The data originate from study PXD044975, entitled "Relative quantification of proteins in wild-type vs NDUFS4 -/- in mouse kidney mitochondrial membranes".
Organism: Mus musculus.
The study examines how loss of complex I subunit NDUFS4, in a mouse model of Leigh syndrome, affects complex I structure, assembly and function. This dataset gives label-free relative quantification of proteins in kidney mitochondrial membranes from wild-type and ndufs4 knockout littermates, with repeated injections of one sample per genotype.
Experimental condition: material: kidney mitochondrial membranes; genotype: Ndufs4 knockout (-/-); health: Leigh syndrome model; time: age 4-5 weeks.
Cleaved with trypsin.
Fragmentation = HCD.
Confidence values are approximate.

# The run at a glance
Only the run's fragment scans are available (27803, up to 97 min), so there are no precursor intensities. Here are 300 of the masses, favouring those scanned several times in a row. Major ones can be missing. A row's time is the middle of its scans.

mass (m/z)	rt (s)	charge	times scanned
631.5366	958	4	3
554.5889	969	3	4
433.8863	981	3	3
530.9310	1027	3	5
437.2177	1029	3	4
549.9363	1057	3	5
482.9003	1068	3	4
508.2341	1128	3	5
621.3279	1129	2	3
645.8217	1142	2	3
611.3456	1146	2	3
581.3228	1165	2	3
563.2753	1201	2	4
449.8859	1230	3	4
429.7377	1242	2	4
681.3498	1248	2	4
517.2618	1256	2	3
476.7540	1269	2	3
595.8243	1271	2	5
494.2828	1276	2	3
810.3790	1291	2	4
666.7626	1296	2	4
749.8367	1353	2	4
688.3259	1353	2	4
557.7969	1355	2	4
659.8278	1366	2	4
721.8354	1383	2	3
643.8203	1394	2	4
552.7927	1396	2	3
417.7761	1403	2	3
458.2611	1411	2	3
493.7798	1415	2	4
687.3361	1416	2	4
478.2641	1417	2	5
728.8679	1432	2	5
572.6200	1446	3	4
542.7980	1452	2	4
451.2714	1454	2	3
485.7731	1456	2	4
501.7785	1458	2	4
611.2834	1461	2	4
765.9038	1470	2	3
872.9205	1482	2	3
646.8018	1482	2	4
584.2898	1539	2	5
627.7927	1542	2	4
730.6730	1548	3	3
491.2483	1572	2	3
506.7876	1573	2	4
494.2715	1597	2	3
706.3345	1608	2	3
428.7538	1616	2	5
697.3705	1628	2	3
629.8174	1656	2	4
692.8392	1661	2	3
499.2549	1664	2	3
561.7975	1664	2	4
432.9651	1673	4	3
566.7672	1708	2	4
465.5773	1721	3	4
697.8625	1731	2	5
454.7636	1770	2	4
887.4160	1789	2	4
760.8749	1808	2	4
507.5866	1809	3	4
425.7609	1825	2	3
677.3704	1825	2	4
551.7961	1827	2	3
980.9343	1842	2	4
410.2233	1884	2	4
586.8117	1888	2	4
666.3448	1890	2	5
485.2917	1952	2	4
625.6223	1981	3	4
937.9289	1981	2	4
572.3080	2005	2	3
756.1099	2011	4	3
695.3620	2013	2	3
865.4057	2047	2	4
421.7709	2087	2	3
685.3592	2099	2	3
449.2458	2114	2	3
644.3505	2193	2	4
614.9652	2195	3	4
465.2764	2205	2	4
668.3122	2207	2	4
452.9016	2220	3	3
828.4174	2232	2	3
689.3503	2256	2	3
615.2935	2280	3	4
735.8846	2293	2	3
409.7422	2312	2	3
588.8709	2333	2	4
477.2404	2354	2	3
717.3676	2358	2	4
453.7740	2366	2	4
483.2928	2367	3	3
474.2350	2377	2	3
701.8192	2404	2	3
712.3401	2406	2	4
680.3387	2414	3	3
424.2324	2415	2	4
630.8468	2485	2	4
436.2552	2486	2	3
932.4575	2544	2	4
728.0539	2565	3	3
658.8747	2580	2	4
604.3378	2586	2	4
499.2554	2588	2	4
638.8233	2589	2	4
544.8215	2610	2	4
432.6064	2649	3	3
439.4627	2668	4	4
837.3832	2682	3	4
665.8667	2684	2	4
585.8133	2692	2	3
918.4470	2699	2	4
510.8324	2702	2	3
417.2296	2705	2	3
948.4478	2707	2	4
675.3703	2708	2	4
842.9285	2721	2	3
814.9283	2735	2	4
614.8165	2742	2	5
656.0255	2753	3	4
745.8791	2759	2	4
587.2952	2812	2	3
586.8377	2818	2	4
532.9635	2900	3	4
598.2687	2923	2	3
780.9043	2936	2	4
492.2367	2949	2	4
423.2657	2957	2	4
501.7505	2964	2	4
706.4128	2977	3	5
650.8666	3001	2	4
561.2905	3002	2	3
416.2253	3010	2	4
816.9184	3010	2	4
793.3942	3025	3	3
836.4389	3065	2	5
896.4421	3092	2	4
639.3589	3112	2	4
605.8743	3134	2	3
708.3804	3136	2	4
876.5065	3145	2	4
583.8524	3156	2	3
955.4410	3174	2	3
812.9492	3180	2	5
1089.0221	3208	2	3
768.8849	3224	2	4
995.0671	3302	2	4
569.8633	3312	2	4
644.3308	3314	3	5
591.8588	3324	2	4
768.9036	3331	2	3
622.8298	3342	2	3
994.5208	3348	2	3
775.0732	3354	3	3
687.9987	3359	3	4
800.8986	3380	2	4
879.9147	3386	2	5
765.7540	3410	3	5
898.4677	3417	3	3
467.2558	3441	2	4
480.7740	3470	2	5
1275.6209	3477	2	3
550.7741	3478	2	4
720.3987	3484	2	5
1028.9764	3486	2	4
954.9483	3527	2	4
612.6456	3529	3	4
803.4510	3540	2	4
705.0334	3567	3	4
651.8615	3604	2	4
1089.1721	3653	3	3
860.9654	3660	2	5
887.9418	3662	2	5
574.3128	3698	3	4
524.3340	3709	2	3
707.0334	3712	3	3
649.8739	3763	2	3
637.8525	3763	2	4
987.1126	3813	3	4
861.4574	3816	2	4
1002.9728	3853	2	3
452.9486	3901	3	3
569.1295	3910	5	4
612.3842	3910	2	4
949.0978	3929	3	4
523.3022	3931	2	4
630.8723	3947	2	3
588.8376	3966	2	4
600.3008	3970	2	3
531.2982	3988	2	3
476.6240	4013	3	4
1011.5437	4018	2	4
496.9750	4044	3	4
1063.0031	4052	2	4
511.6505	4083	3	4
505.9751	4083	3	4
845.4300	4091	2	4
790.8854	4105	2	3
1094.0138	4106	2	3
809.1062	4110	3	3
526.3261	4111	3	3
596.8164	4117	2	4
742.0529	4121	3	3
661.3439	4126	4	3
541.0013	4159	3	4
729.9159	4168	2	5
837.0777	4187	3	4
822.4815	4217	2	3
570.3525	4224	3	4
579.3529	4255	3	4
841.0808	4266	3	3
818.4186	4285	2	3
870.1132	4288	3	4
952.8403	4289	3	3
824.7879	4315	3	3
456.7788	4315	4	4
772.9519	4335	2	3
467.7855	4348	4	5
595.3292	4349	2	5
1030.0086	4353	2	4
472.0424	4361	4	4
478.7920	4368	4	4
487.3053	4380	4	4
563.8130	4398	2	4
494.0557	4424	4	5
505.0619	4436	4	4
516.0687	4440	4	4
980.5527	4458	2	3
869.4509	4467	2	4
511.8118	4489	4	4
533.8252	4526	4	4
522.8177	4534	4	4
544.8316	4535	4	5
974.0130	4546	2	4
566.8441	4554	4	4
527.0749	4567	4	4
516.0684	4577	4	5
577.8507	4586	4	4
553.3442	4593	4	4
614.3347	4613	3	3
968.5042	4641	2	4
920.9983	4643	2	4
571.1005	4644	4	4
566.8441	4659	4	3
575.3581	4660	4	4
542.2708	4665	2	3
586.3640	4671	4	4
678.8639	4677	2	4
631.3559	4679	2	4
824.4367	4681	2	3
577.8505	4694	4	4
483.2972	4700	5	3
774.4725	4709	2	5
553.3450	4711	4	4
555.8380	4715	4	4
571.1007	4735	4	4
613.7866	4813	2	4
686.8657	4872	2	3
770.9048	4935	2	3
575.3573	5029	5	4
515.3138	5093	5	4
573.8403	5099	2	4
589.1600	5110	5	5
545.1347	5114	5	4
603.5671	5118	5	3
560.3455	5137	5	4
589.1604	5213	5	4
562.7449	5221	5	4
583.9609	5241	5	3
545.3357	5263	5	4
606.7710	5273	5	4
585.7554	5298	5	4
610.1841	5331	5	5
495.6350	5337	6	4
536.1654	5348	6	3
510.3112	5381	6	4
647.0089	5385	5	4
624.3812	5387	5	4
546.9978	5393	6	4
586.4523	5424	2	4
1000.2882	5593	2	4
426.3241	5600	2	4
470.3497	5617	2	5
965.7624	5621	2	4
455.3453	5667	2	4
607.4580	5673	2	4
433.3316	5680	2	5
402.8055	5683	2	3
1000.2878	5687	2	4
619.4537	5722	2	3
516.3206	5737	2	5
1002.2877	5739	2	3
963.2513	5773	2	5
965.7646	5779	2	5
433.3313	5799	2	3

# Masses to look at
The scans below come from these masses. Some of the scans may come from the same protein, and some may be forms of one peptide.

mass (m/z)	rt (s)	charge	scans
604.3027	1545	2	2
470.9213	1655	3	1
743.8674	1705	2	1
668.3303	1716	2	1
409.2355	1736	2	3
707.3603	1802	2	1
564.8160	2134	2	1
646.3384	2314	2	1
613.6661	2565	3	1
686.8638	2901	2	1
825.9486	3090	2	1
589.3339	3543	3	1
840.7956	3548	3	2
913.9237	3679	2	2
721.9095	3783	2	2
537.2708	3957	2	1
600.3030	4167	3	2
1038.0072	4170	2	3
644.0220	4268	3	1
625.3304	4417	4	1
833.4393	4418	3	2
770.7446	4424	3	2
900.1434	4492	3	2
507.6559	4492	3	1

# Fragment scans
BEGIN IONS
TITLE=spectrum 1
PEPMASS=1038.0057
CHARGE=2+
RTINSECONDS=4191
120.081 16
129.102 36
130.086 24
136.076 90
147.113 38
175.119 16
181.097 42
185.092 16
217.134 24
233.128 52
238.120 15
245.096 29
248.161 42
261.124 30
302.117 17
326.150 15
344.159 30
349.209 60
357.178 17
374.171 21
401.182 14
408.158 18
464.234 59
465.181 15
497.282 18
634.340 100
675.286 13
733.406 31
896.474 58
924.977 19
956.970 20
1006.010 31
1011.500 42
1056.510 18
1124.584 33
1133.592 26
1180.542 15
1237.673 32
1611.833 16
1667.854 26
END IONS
Labelled peaks:
120.081: imm. F
129.102: y1-18
130.086: y1-17
136.076: imm. Y
147.113: y1
233.128: a2
245.096: PM[Oxidation] internal
248.161: y2
261.124: b2
302.117: PM[Oxidation]G internal
344.159: b3-64
349.209: y3
374.171: PFE internal
401.182: b4-64
408.158: b3
464.234: y4
465.181: b4
634.340: y6
675.286: PM[Oxidation]GPFE internal
733.406: y7
896.474: y8
1006.010: p-64^2
1011.500: y9
1124.584: y10
1237.673: y11
1667.854: y15
Potential peptides:
  YPM[Oxidation]GPFELLDYVGLDTTK	99%
Protein: Hydroxyacyl-coenzyme A dehydrogenase, mitochondrial (Hadh, Q61425)

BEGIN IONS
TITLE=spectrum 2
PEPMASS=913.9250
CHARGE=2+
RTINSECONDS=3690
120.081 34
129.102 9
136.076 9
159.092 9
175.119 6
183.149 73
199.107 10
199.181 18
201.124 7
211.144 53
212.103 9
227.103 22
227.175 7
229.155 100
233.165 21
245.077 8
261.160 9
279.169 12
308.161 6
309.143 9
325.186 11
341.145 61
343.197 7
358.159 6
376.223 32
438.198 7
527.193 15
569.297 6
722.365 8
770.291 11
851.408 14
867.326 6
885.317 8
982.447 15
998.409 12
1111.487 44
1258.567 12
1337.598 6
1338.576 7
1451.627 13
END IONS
Labelled peaks:
120.081: imm. F
159.092: imm. W
211.144: y2-18
229.155: y2
233.165: a2
261.160: b2
325.186: y3-18
341.145: PEN internal
343.197: y3
438.198: PENP internal
527.193: HEME internal
569.297: y5
851.408: b7-18
1258.567: b10
1337.598: b11-18
1338.576: y11
Potential peptides:
  FILDGWHEMEPENPL	85%
Protein: Hydroxyacyl-coenzyme A dehydrogenase, mitochondrial (Hadh, Q61425)

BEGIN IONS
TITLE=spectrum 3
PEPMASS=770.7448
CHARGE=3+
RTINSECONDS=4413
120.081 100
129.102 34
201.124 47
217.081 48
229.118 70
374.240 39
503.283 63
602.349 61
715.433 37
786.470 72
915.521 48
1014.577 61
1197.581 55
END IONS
Labelled peaks:
129.102: y1-18
201.124: DL-28 internal
217.081: b2
229.118: DL internal
374.240: y3
503.283: y4
602.349: y5
715.433: y6
786.470: y7
915.521: y8
1014.577: y9
1197.581: b12
Potential peptides:
  TDAASVVHSTDLVVEAIVENLK	90%
Protein: Hydroxyacyl-coenzyme A dehydrogenase, mitochondrial (Hadh, Q61425)

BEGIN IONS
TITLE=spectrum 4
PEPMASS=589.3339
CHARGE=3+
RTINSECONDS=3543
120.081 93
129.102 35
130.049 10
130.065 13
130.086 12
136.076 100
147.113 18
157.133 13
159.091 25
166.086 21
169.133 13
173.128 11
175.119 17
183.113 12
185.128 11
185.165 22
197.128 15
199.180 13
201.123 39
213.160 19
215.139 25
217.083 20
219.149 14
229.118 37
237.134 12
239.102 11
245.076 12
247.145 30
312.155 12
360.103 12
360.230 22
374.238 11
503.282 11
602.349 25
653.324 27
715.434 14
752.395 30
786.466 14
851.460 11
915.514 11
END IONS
Against scan 3, the neutral mass is about 544.23 Da lighter. Recurring here: that scan's y3, y4, y5, y6, y7 and y8.
Labelled peaks:
129.102: y1-18
130.086: y1-17
147.113: y1
237.134: b2
374.238: y3
503.282: y4
602.349: y5
653.324: b6
715.434: y6
752.395: b7
786.466: y7
851.460: b8
915.514: y8
Potential peptides:
  VHSTDLVVEAIVENLK	90%
Protein: Hydroxyacyl-coenzyme A dehydrogenase, mitochondrial (Hadh, Q61425)

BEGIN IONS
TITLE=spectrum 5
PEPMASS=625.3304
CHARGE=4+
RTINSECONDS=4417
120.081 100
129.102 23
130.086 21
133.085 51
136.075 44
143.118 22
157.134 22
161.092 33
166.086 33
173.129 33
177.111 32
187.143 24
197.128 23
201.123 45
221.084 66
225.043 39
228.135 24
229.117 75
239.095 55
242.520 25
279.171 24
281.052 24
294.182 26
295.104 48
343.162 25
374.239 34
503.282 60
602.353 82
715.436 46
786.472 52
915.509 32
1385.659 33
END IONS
Compared with scan 3, the neutral mass is about 188.08 Da heavier. Shared peaks include scan 3's y3, y4, y5, y6, y7 and y8. Moved by the same mass: that scan's b12 to 1385.659 (b14 here).
Labelled peaks:
129.102: y1-18
130.086: y1-17
161.092: a2
343.162: VEN internal
374.239: y3
503.282: y4
602.353: y5
715.436: y6
786.472: y7
915.509: y8
1385.659: b14
Potential peptides:
  TSTDAASVVHSTDLVVEAIVENLK	90%
Protein: Hydroxyacyl-coenzyme A dehydrogenase, mitochondrial (Hadh, Q61425)

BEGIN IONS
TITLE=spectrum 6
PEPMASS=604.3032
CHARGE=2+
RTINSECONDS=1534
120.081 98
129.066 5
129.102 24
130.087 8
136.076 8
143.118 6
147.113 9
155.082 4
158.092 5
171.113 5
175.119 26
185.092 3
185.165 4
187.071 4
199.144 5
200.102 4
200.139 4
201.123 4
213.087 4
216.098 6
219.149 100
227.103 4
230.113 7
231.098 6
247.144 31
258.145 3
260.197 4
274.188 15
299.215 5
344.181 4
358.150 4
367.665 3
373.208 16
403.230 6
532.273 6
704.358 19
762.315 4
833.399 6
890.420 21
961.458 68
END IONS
Labelled peaks:
120.081: imm. F
129.066: AG internal
143.118: VA-28 internal
158.092: y1-17
171.113: VA internal
175.119: y1
187.071: GE internal
213.087: ET-18 internal
219.149: a2
231.098: ET internal
247.144: b2
274.188: y2
403.230: y3
532.273: y4
704.358: y6
833.399: y7
890.420: y8
961.458: y9
Potential peptides:
  FVAGETAEEVR	99%
Protein: Hydroxyproline dehydrogenase (Prodh2, Q8VCZ9)

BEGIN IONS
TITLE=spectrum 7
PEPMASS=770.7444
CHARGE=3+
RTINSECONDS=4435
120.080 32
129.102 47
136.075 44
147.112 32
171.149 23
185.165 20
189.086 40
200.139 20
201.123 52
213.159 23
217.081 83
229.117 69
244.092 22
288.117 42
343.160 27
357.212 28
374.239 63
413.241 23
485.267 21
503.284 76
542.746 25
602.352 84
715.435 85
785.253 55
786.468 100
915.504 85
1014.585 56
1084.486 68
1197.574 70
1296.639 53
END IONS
The same precursor as scan 3 and at about the same time. Shared peaks include that scan's b12, y3, y4, y5, y6, y7, y8 and y9.
Labelled peaks:
129.102: y1-18
147.112: y1
185.165: LV-28 internal
189.086: a2
201.123: DL-28 internal
213.159: LV internal
217.081: b2
229.117: DL internal
244.092: EN internal
288.117: b3
343.160: VEN internal
357.212: y3-17
374.239: y3
413.241: VEAI internal
485.267: y4-18
503.284: y4
542.746: b11^2
602.352: y5
715.435: y6
786.468: y7
915.504: y8
1014.585: y9
1084.486: b11
1197.574: b12
1296.639: b13
Potential peptides:
  TDAASVVHSTDLVVEAIVENLK	99%
Protein: Hydroxyacyl-coenzyme A dehydrogenase, mitochondrial (Hadh, Q61425)

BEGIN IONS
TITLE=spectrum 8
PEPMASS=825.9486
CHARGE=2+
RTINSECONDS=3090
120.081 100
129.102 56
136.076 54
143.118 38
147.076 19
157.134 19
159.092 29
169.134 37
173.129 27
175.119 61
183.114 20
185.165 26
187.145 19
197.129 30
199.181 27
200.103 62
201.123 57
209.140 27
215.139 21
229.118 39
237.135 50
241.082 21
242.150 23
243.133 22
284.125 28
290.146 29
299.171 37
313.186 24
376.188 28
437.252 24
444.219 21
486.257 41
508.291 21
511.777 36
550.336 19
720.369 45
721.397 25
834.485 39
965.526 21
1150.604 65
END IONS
Labelled peaks:
209.140: a2
237.135: b2
242.150: AGI internal
299.171: y3-18
313.186: IAQ internal
437.252: b4
511.777: b11^2
550.336: b5
721.397: b8
834.485: b9
965.526: b10
1150.604: b13
Potential peptides:
  HVTVIGGGLMGAGIAQVA	80%
Protein: Hydroxyacyl-coenzyme A dehydrogenase, mitochondrial (Hadh, Q61425), if the peptide is right

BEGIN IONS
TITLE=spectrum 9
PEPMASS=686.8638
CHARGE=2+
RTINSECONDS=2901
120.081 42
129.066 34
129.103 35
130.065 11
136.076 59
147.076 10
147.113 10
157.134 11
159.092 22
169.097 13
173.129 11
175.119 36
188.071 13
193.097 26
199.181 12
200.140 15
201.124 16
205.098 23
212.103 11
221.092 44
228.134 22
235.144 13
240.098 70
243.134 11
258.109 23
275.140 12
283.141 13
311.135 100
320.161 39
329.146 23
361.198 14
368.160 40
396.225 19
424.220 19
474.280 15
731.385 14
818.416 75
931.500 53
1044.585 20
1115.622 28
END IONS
Labelled peaks:
159.092: imm. W
173.129: LS-28 internal
175.119: y1
201.124: LS internal
240.098: b2-18
243.134: EL internal
258.109: b2
311.135: b3-18
329.146: b3
361.198: y2
424.220: b4-18
474.280: y3
731.385: y5
818.416: y6
931.500: y7
1044.585: y8
1115.622: y9
Potential peptides:
  EQALLSQELWR	99%
Protein: Hydroxyproline dehydrogenase (Prodh2, Q8VCZ9)

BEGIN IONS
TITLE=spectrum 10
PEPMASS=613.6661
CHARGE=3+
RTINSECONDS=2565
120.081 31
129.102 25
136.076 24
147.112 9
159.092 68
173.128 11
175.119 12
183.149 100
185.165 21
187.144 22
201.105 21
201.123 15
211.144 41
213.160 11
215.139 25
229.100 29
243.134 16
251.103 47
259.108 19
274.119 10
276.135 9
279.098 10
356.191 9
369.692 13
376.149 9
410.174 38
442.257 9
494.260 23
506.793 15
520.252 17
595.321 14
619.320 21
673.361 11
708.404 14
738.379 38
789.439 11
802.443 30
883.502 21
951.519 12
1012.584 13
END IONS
Labelled peaks:
129.102: y1-18
147.112: y1
201.123: y2-17
595.321: b6
708.404: b7
789.439: y7
Potential peptides:
  TGHTVVLVDQTEDILAK	80%
Protein: Hydroxyacyl-coenzyme A dehydrogenase, mitochondrial (Hadh, Q61425), if the peptide is right

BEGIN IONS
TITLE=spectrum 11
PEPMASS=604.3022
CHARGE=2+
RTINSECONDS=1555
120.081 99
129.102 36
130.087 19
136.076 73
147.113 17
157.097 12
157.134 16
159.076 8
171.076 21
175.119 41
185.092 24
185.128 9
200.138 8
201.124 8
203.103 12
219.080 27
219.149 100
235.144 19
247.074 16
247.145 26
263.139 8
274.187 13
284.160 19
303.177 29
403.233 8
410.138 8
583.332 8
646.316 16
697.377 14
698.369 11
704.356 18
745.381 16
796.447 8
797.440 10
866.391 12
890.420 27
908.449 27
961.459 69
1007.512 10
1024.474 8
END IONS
The same precursor as scan 6 and at about the same time. Recurring here: that scan's b2, y1, y2, y3, y6, y8 and y9.
Labelled peaks:
120.081: imm. F
175.119: y1
219.149: a2
247.145: b2
274.187: y2
403.233: y3
704.356: y6
890.420: y8
961.459: y9
Potential peptides:
  FVAGETAEEVR	99%
Protein: Hydroxyproline dehydrogenase (Prodh2, Q8VCZ9)

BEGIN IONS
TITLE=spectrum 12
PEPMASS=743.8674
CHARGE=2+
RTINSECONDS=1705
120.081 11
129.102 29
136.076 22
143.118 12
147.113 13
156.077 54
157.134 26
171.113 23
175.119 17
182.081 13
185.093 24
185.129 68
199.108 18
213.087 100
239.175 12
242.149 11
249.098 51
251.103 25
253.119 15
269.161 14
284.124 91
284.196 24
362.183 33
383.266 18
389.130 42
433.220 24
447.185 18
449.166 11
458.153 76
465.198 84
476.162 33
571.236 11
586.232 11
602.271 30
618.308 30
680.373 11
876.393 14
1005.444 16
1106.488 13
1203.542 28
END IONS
Labelled peaks:
129.102: y1-18
147.113: y1
157.134: a2
185.129: b2
284.196: b3
586.232: PTEEE internal
602.271: y11^2
618.308: y6
876.393: y8
1005.444: y9
1106.488: y10
1203.542: y11
Potential peptides:
  LAVPTEEEPDSTAK	99%
Protein: Hydroxyproline dehydrogenase (Prodh2, Q8VCZ9)

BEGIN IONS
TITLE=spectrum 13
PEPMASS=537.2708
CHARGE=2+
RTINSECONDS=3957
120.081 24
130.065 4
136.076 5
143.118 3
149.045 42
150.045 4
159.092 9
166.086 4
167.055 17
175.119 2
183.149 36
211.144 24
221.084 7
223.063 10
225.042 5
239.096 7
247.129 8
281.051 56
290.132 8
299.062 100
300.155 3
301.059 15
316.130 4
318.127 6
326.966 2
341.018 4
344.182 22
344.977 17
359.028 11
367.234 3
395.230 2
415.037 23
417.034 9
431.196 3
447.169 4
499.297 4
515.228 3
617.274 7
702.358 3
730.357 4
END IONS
Labelled peaks:
159.092: imm. W
247.129: y2
290.132: a2
318.127: b2
344.182: y3
447.169: b3
617.274: b5
730.357: b6
Potential peptides:
  MWELGIPLD	75%
Protein: Hydroxyproline dehydrogenase (Prodh2, Q8VCZ9), if the peptide is right

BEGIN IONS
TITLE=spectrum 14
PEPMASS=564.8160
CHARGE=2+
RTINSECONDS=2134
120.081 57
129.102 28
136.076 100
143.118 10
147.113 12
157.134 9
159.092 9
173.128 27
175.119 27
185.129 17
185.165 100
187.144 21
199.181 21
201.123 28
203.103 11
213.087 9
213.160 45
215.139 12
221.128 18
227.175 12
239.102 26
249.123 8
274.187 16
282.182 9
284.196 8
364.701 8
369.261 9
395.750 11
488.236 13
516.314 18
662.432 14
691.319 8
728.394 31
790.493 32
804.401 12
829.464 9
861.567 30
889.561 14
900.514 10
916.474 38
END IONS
Labelled peaks:
175.119: y1
185.165: a2
213.160: b2
274.187: y2
282.182: b3-18
364.701: y6^2
516.314: y4
728.394: y6
916.474: y8
Potential peptides:
  VLSTPDLEVR	99%
Protein: Coatomer subunit beta (Copb1, Q9JIF7)

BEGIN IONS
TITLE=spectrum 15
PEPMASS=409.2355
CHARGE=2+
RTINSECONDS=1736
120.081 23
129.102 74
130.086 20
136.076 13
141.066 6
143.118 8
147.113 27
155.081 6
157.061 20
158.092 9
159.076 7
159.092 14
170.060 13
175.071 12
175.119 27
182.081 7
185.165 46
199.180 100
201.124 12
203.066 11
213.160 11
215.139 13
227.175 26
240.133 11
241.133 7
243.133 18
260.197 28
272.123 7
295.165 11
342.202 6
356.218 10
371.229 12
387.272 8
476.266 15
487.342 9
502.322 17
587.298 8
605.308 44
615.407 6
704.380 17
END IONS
Labelled peaks:
129.102: y1-18
130.086: y1-17
147.113: y1
185.165: a2
213.160: b2
260.197: y2
342.202: b3
371.229: y3-18
476.266: y4
587.298: y5-18
605.308: y5
704.380: y6
Potential peptides:
  IVESEIK	90%
  IVELMGR	10%
Protein: Coatomer subunit beta (Copb1, Q9JIF7)

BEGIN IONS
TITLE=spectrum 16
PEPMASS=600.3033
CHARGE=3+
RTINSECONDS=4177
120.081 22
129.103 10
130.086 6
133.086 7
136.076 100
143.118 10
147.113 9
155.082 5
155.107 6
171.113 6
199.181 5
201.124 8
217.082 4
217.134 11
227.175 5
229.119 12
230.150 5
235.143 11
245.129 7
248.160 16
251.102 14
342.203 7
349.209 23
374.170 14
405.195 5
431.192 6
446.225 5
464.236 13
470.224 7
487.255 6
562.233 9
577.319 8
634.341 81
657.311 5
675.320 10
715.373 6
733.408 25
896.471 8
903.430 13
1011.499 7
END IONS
Against scan 1, the neutral mass is about 276.11 Da lighter. Shared peaks include that scan's y1, y2, y3, y4, y6, y7, y8 and y9.
Labelled peaks:
120.081: imm. F
129.103: y1-18
130.086: y1-17
136.076: imm. Y
143.118: GL-28 internal
147.113: y1
155.082: GP internal
171.113: GL internal
199.181: LL-28 internal
201.124: LD-28 internal
217.082: DT internal
217.134: PF-28 internal
227.175: LL internal
229.119: LD internal
230.150: y2-18
245.129: PF internal
248.160: y2
342.203: LLD internal
349.209: y3
374.170: PFE internal
431.192: GPFE internal
446.225: y4-18
464.236: y4
487.255: PFEL internal
562.233: b5
577.319: y5
634.341: y6
657.311: b6-18
675.320: b6
733.408: y7
896.471: y8
903.430: b8
1011.499: y9
Potential peptides:
  MGPFELLDYVGLDTTK	99%
Protein: Hydroxyacyl-coenzyme A dehydrogenase, mitochondrial (Hadh, Q61425)

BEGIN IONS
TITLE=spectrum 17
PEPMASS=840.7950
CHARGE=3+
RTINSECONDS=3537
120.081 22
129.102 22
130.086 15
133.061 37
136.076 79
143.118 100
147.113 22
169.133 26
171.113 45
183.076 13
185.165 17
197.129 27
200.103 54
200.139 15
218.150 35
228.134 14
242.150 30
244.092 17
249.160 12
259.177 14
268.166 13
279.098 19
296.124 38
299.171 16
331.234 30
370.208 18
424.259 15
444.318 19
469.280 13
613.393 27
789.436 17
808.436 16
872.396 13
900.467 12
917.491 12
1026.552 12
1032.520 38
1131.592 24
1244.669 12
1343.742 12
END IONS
Labelled peaks:
129.102: y1-18
130.086: y1-17
143.118: a2
147.113: y1
171.113: b2
200.103: AQ internal
200.139: y2-18
218.150: y2
228.134: QV internal
242.150: b3
244.092: DQ internal
299.171: AQV internal
331.234: y3
370.208: b4
444.318: y4
469.280: b5
789.436: y7
900.467: y8-17
917.491: y8
1026.552: y20^2
1032.520: y9
1131.592: y10
1244.669: y11
1343.742: y12
Potential peptides:
  GIAQVAAATGHTVVLVDQTEDILAK	99%
Protein: Hydroxyacyl-coenzyme A dehydrogenase, mitochondrial (Hadh, Q61425)

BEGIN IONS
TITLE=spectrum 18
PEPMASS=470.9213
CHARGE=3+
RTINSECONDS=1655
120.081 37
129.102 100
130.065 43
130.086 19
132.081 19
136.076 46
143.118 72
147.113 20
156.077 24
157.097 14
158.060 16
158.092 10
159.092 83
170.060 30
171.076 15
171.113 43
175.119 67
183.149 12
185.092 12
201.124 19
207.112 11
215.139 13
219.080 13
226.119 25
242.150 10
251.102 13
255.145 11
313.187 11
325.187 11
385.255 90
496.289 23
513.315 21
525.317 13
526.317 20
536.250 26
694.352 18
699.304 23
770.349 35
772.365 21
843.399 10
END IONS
Labelled peaks:
157.097: b3^2
158.092: y1-17
159.092: imm. W
175.119: y1
185.092: b2
313.187: b3
385.255: y3
496.289: y4-17
513.315: y4
694.352: b8-18
Potential peptides:
  PSKPSTGGWQPLR	85%
Protein: Hydroxyproline dehydrogenase (Prodh2, Q8VCZ9)

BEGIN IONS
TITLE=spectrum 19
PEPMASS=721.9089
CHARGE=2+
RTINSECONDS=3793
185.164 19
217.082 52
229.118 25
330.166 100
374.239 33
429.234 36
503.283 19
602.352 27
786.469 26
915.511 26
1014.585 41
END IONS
Against scan 4, the neutral mass is about 323.18 Da lighter. The peaks in common include that scan's y3, y4, y5, y7 and y8.
Labelled peaks:
217.082: b2
229.118: DL internal
330.166: b3
374.239: y3
429.234: b4
503.283: y4
602.352: y5
786.469: y7
915.511: y8
1014.585: y9
Potential peptides:
  TDLVVEAIVENLK	99%
Protein: Hydroxyacyl-coenzyme A dehydrogenase, mitochondrial (Hadh, Q61425)

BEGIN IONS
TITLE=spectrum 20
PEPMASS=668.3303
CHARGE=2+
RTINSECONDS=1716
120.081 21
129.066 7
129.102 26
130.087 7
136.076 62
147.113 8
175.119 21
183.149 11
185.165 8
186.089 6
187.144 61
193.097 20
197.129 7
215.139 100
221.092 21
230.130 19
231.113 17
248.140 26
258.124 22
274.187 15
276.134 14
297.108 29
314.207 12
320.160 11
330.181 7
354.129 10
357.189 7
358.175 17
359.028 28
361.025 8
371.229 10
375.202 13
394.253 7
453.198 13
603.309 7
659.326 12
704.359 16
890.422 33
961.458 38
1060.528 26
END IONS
Relative to scan 6, this peptide measures about 128.05 Da heavier. The peaks in common include scan 6's y1, y2, y6, y8 and y9. Moved by the same mass: scan 6's b2 to 375.202 (b3 here).
Labelled peaks:
120.081: imm. F
175.119: y1
248.140: a2
258.124: b2-18
274.187: y2
276.134: b2
357.189: b3-18
358.175: b3-17
375.202: b3
603.309: y5
659.326: p-18^2
704.359: y6
890.422: y8
961.458: y9
1060.528: y10
Potential peptides:
  QFVAGETAEEVR	99%
Protein: Hydroxyproline dehydrogenase (Prodh2, Q8VCZ9)

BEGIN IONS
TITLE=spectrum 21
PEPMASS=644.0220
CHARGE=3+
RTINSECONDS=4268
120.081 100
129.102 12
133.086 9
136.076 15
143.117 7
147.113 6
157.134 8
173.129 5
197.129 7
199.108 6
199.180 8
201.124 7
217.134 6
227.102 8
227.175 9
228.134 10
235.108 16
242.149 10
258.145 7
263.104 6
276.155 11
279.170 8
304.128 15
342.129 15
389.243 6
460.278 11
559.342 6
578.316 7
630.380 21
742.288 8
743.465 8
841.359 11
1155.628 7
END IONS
Labelled peaks:
120.081: imm. F
129.102: y1-18
147.113: y1
199.108: PE-28 internal
199.180: LL-28 internal
227.102: PE internal
227.175: LL internal
228.134: LN internal
235.108: SF internal
242.149: AVA internal
258.145: y2-18
276.155: y2
304.128: b3-18
342.129: PED internal
389.243: y3
460.278: y4
559.342: y5
578.316: y11^2
630.380: y6
743.465: y7
1155.628: y11
Potential peptides:
  SSFLLNLPEDAIAVAIEK	90%
Protein: Carboxylesterase 1E (Ces1e, Q64176)

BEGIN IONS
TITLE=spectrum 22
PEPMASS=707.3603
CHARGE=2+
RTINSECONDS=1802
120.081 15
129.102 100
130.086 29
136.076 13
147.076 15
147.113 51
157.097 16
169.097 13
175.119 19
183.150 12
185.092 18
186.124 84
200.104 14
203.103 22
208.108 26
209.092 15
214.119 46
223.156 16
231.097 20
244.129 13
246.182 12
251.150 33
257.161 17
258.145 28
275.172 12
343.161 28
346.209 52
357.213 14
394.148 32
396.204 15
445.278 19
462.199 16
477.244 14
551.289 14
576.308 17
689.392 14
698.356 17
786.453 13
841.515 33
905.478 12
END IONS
Labelled peaks:
129.102: y1-18
130.086: y1-17
147.113: y1
208.108: b2-18
209.092: b2-17
257.161: y2-18
258.145: y2-17
275.172: y2
346.209: y3
445.278: y4
551.289: y10^2
698.356: p-18^2
786.453: y7
Potential peptides:
  QPSPSMNNLVAQK	99%
Protein: Hydroxyacyl-coenzyme A dehydrogenase, mitochondrial (Hadh, Q61425)

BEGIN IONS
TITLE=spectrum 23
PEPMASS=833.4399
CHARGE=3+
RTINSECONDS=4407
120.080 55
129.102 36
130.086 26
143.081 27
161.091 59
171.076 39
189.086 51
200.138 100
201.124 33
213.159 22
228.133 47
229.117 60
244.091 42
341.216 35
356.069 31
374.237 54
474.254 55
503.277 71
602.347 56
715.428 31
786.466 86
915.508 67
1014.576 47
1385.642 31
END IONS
The same neutral mass as scan 5, at another charge and at about the same time. Shared peaks include scan 5's b14, y3, y4, y5, y6, y7 and y8.
Labelled peaks:
129.102: y1-18
130.086: y1-17
143.081: AA internal
161.091: a2
171.076: b2-18
189.086: b2
200.138: NL-28 internal
201.124: DL-28 internal
213.159: LV internal
228.133: NL internal
229.117: DL internal
244.091: EN internal
374.237: y3
503.277: y4
602.347: y5
715.428: y6
786.466: y7
915.508: y8
1014.576: y9
1385.642: b14
Potential peptides:
  TSTDAASVVHSTDLVVEAIVENLK	90%
Protein: Hydroxyacyl-coenzyme A dehydrogenase, mitochondrial (Hadh, Q61425)

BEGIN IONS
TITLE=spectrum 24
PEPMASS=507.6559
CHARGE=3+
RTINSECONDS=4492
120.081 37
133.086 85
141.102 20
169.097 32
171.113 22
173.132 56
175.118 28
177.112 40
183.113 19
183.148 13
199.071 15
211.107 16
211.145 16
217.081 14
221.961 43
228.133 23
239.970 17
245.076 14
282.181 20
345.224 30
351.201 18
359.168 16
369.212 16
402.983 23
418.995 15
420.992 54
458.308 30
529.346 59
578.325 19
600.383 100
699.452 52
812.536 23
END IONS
Labelled peaks:
175.118: y1
211.107: b2-17
228.133: b2
282.181: PAL internal
345.224: y3
369.212: PALS internal
458.308: y4
529.346: y5
578.325: b6-18
600.383: y6
699.452: y7
812.536: y8
Potential peptides:
  INPALSLLVAALAVR	99%
Protein: Hydroxyproline dehydrogenase (Prodh2, Q8VCZ9)

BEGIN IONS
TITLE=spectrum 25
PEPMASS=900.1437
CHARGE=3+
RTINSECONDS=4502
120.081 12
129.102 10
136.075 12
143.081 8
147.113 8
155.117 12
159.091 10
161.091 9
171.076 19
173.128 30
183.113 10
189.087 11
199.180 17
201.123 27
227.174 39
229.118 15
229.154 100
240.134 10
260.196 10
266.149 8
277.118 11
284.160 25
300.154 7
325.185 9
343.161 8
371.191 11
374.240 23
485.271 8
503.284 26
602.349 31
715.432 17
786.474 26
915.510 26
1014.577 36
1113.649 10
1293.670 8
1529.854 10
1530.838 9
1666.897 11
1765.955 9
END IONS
Relative to scan 23, the neutral mass is about 200.11 Da heavier. Shared peaks include that scan's y3, y4, y5, y6, y7, y8 and y9.
Labelled peaks:
129.102: y1-18
143.081: AA internal
147.113: y1
161.091: ST-28 internal
171.076: ST-18 internal
173.128: a2
183.113: b2-18
189.087: ST internal
201.123: b2
229.118: DL internal
260.196: y2
284.160: b3-18
300.154: VEA internal
343.161: VEN internal
371.191: b4-18
374.240: y3
485.271: y4-18
503.284: y4
602.349: y5
715.432: y6
786.474: y7
915.510: y8
1014.577: y9
1113.649: y10
1529.854: y14
1666.897: y15
1765.955: y16
Potential peptides:
  LSTSTDAASVVHSTDLVVEAIVENLK	99%
Protein: Hydroxyacyl-coenzyme A dehydrogenase, mitochondrial (Hadh, Q61425)

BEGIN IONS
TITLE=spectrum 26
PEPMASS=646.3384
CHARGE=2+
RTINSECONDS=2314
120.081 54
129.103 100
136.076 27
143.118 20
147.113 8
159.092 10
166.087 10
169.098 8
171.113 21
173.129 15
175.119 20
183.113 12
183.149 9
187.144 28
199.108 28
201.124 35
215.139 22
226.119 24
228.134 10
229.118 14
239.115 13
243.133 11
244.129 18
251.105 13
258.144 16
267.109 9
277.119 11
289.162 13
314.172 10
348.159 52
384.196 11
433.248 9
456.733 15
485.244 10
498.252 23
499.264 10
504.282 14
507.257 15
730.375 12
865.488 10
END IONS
Labelled peaks:
120.081: imm. F
166.087: y1
201.124: a2
229.118: b2
456.733: b8^2
498.252: b9-18^2
499.264: y4-18
504.282: b4
507.257: b9^2
Potential peptides:
  LDKFAAEHTIF	99%
Protein: Hydroxyacyl-coenzyme A dehydrogenase, mitochondrial (Hadh, Q61425)

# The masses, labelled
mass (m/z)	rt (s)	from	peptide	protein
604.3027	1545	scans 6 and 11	FVAGETAEEVR	Prodh2
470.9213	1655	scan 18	PSKPSTGGWQPLR	Prodh2
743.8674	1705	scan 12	LAVPTEEEPDSTAK	Prodh2
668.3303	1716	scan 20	QFVAGETAEEVR	Prodh2
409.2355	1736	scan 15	IVESEIK	Copb1
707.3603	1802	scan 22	QPSPSMNNLVAQK	Hadh
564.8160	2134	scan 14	VLSTPDLEVR	Copb1
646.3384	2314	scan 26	LDKFAAEHTIF	Hadh
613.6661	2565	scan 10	TGHTVVLVDQTEDILAK (uncertain)	Hadh, if the peptide is right
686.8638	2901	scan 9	EQALLSQELWR	Prodh2
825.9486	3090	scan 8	HVTVIGGGLMGAGIAQVA (uncertain)	Hadh, if the peptide is right
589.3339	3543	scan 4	VHSTDLVVEAIVENLK	Hadh
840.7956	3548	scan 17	GIAQVAAATGHTVVLVDQTEDILAK	Hadh
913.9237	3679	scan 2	FILDGWHEMEPENPL	Hadh
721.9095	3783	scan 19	TDLVVEAIVENLK	Hadh
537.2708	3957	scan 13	MWELGIPLD (uncertain)	Prodh2, if the peptide is right
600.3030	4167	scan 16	MGPFELLDYVGLDTTK	Hadh
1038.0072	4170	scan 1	YPM[Oxidation]GPFELLDYVGLDTTK	Hadh
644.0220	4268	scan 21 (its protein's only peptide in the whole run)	SSFLLNLPEDAIAVAIEK	Ces1e (rests on one peptide)
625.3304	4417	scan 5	TSTDAASVVHSTDLVVEAIVENLK	Hadh
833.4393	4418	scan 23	TSTDAASVVHSTDLVVEAIVENLK	Hadh
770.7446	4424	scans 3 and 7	TDAASVVHSTDLVVEAIVENLK	Hadh
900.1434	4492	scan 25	LSTSTDAASVVHSTDLVVEAIVENLK	Hadh
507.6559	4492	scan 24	INPALSLLVAALAVR	Prodh2

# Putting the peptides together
- Scans 1, 2, 3, 4, 5, 7, 16, 17, 19, 22, 23, 25 and 26: 11 peptides of Hydroxyacyl-coenzyme A dehydrogenase, mitochondrial (Hadh, Q61425). These scans cover residues 41-65, 100-125, 134-144, 254-286 and 288-300 of its 314 residues. Scans 8 and 10 may belong here too.
- Scans 6, 9, 11, 12, 18, 20 and 24: 6 peptides of Hydroxyproline dehydrogenase (Prodh2, Q8VCZ9). These scans cover residues 11-23, 83-94, 109-122, 244-258 and 439-449 of its 456 residues. Scan 13 may belong here too.
- Scans 14 and 15: 2 peptides of Coatomer subunit beta (Copb1, Q9JIF7). These scans cover residues 328-337 and 488-494 of its 953 residues.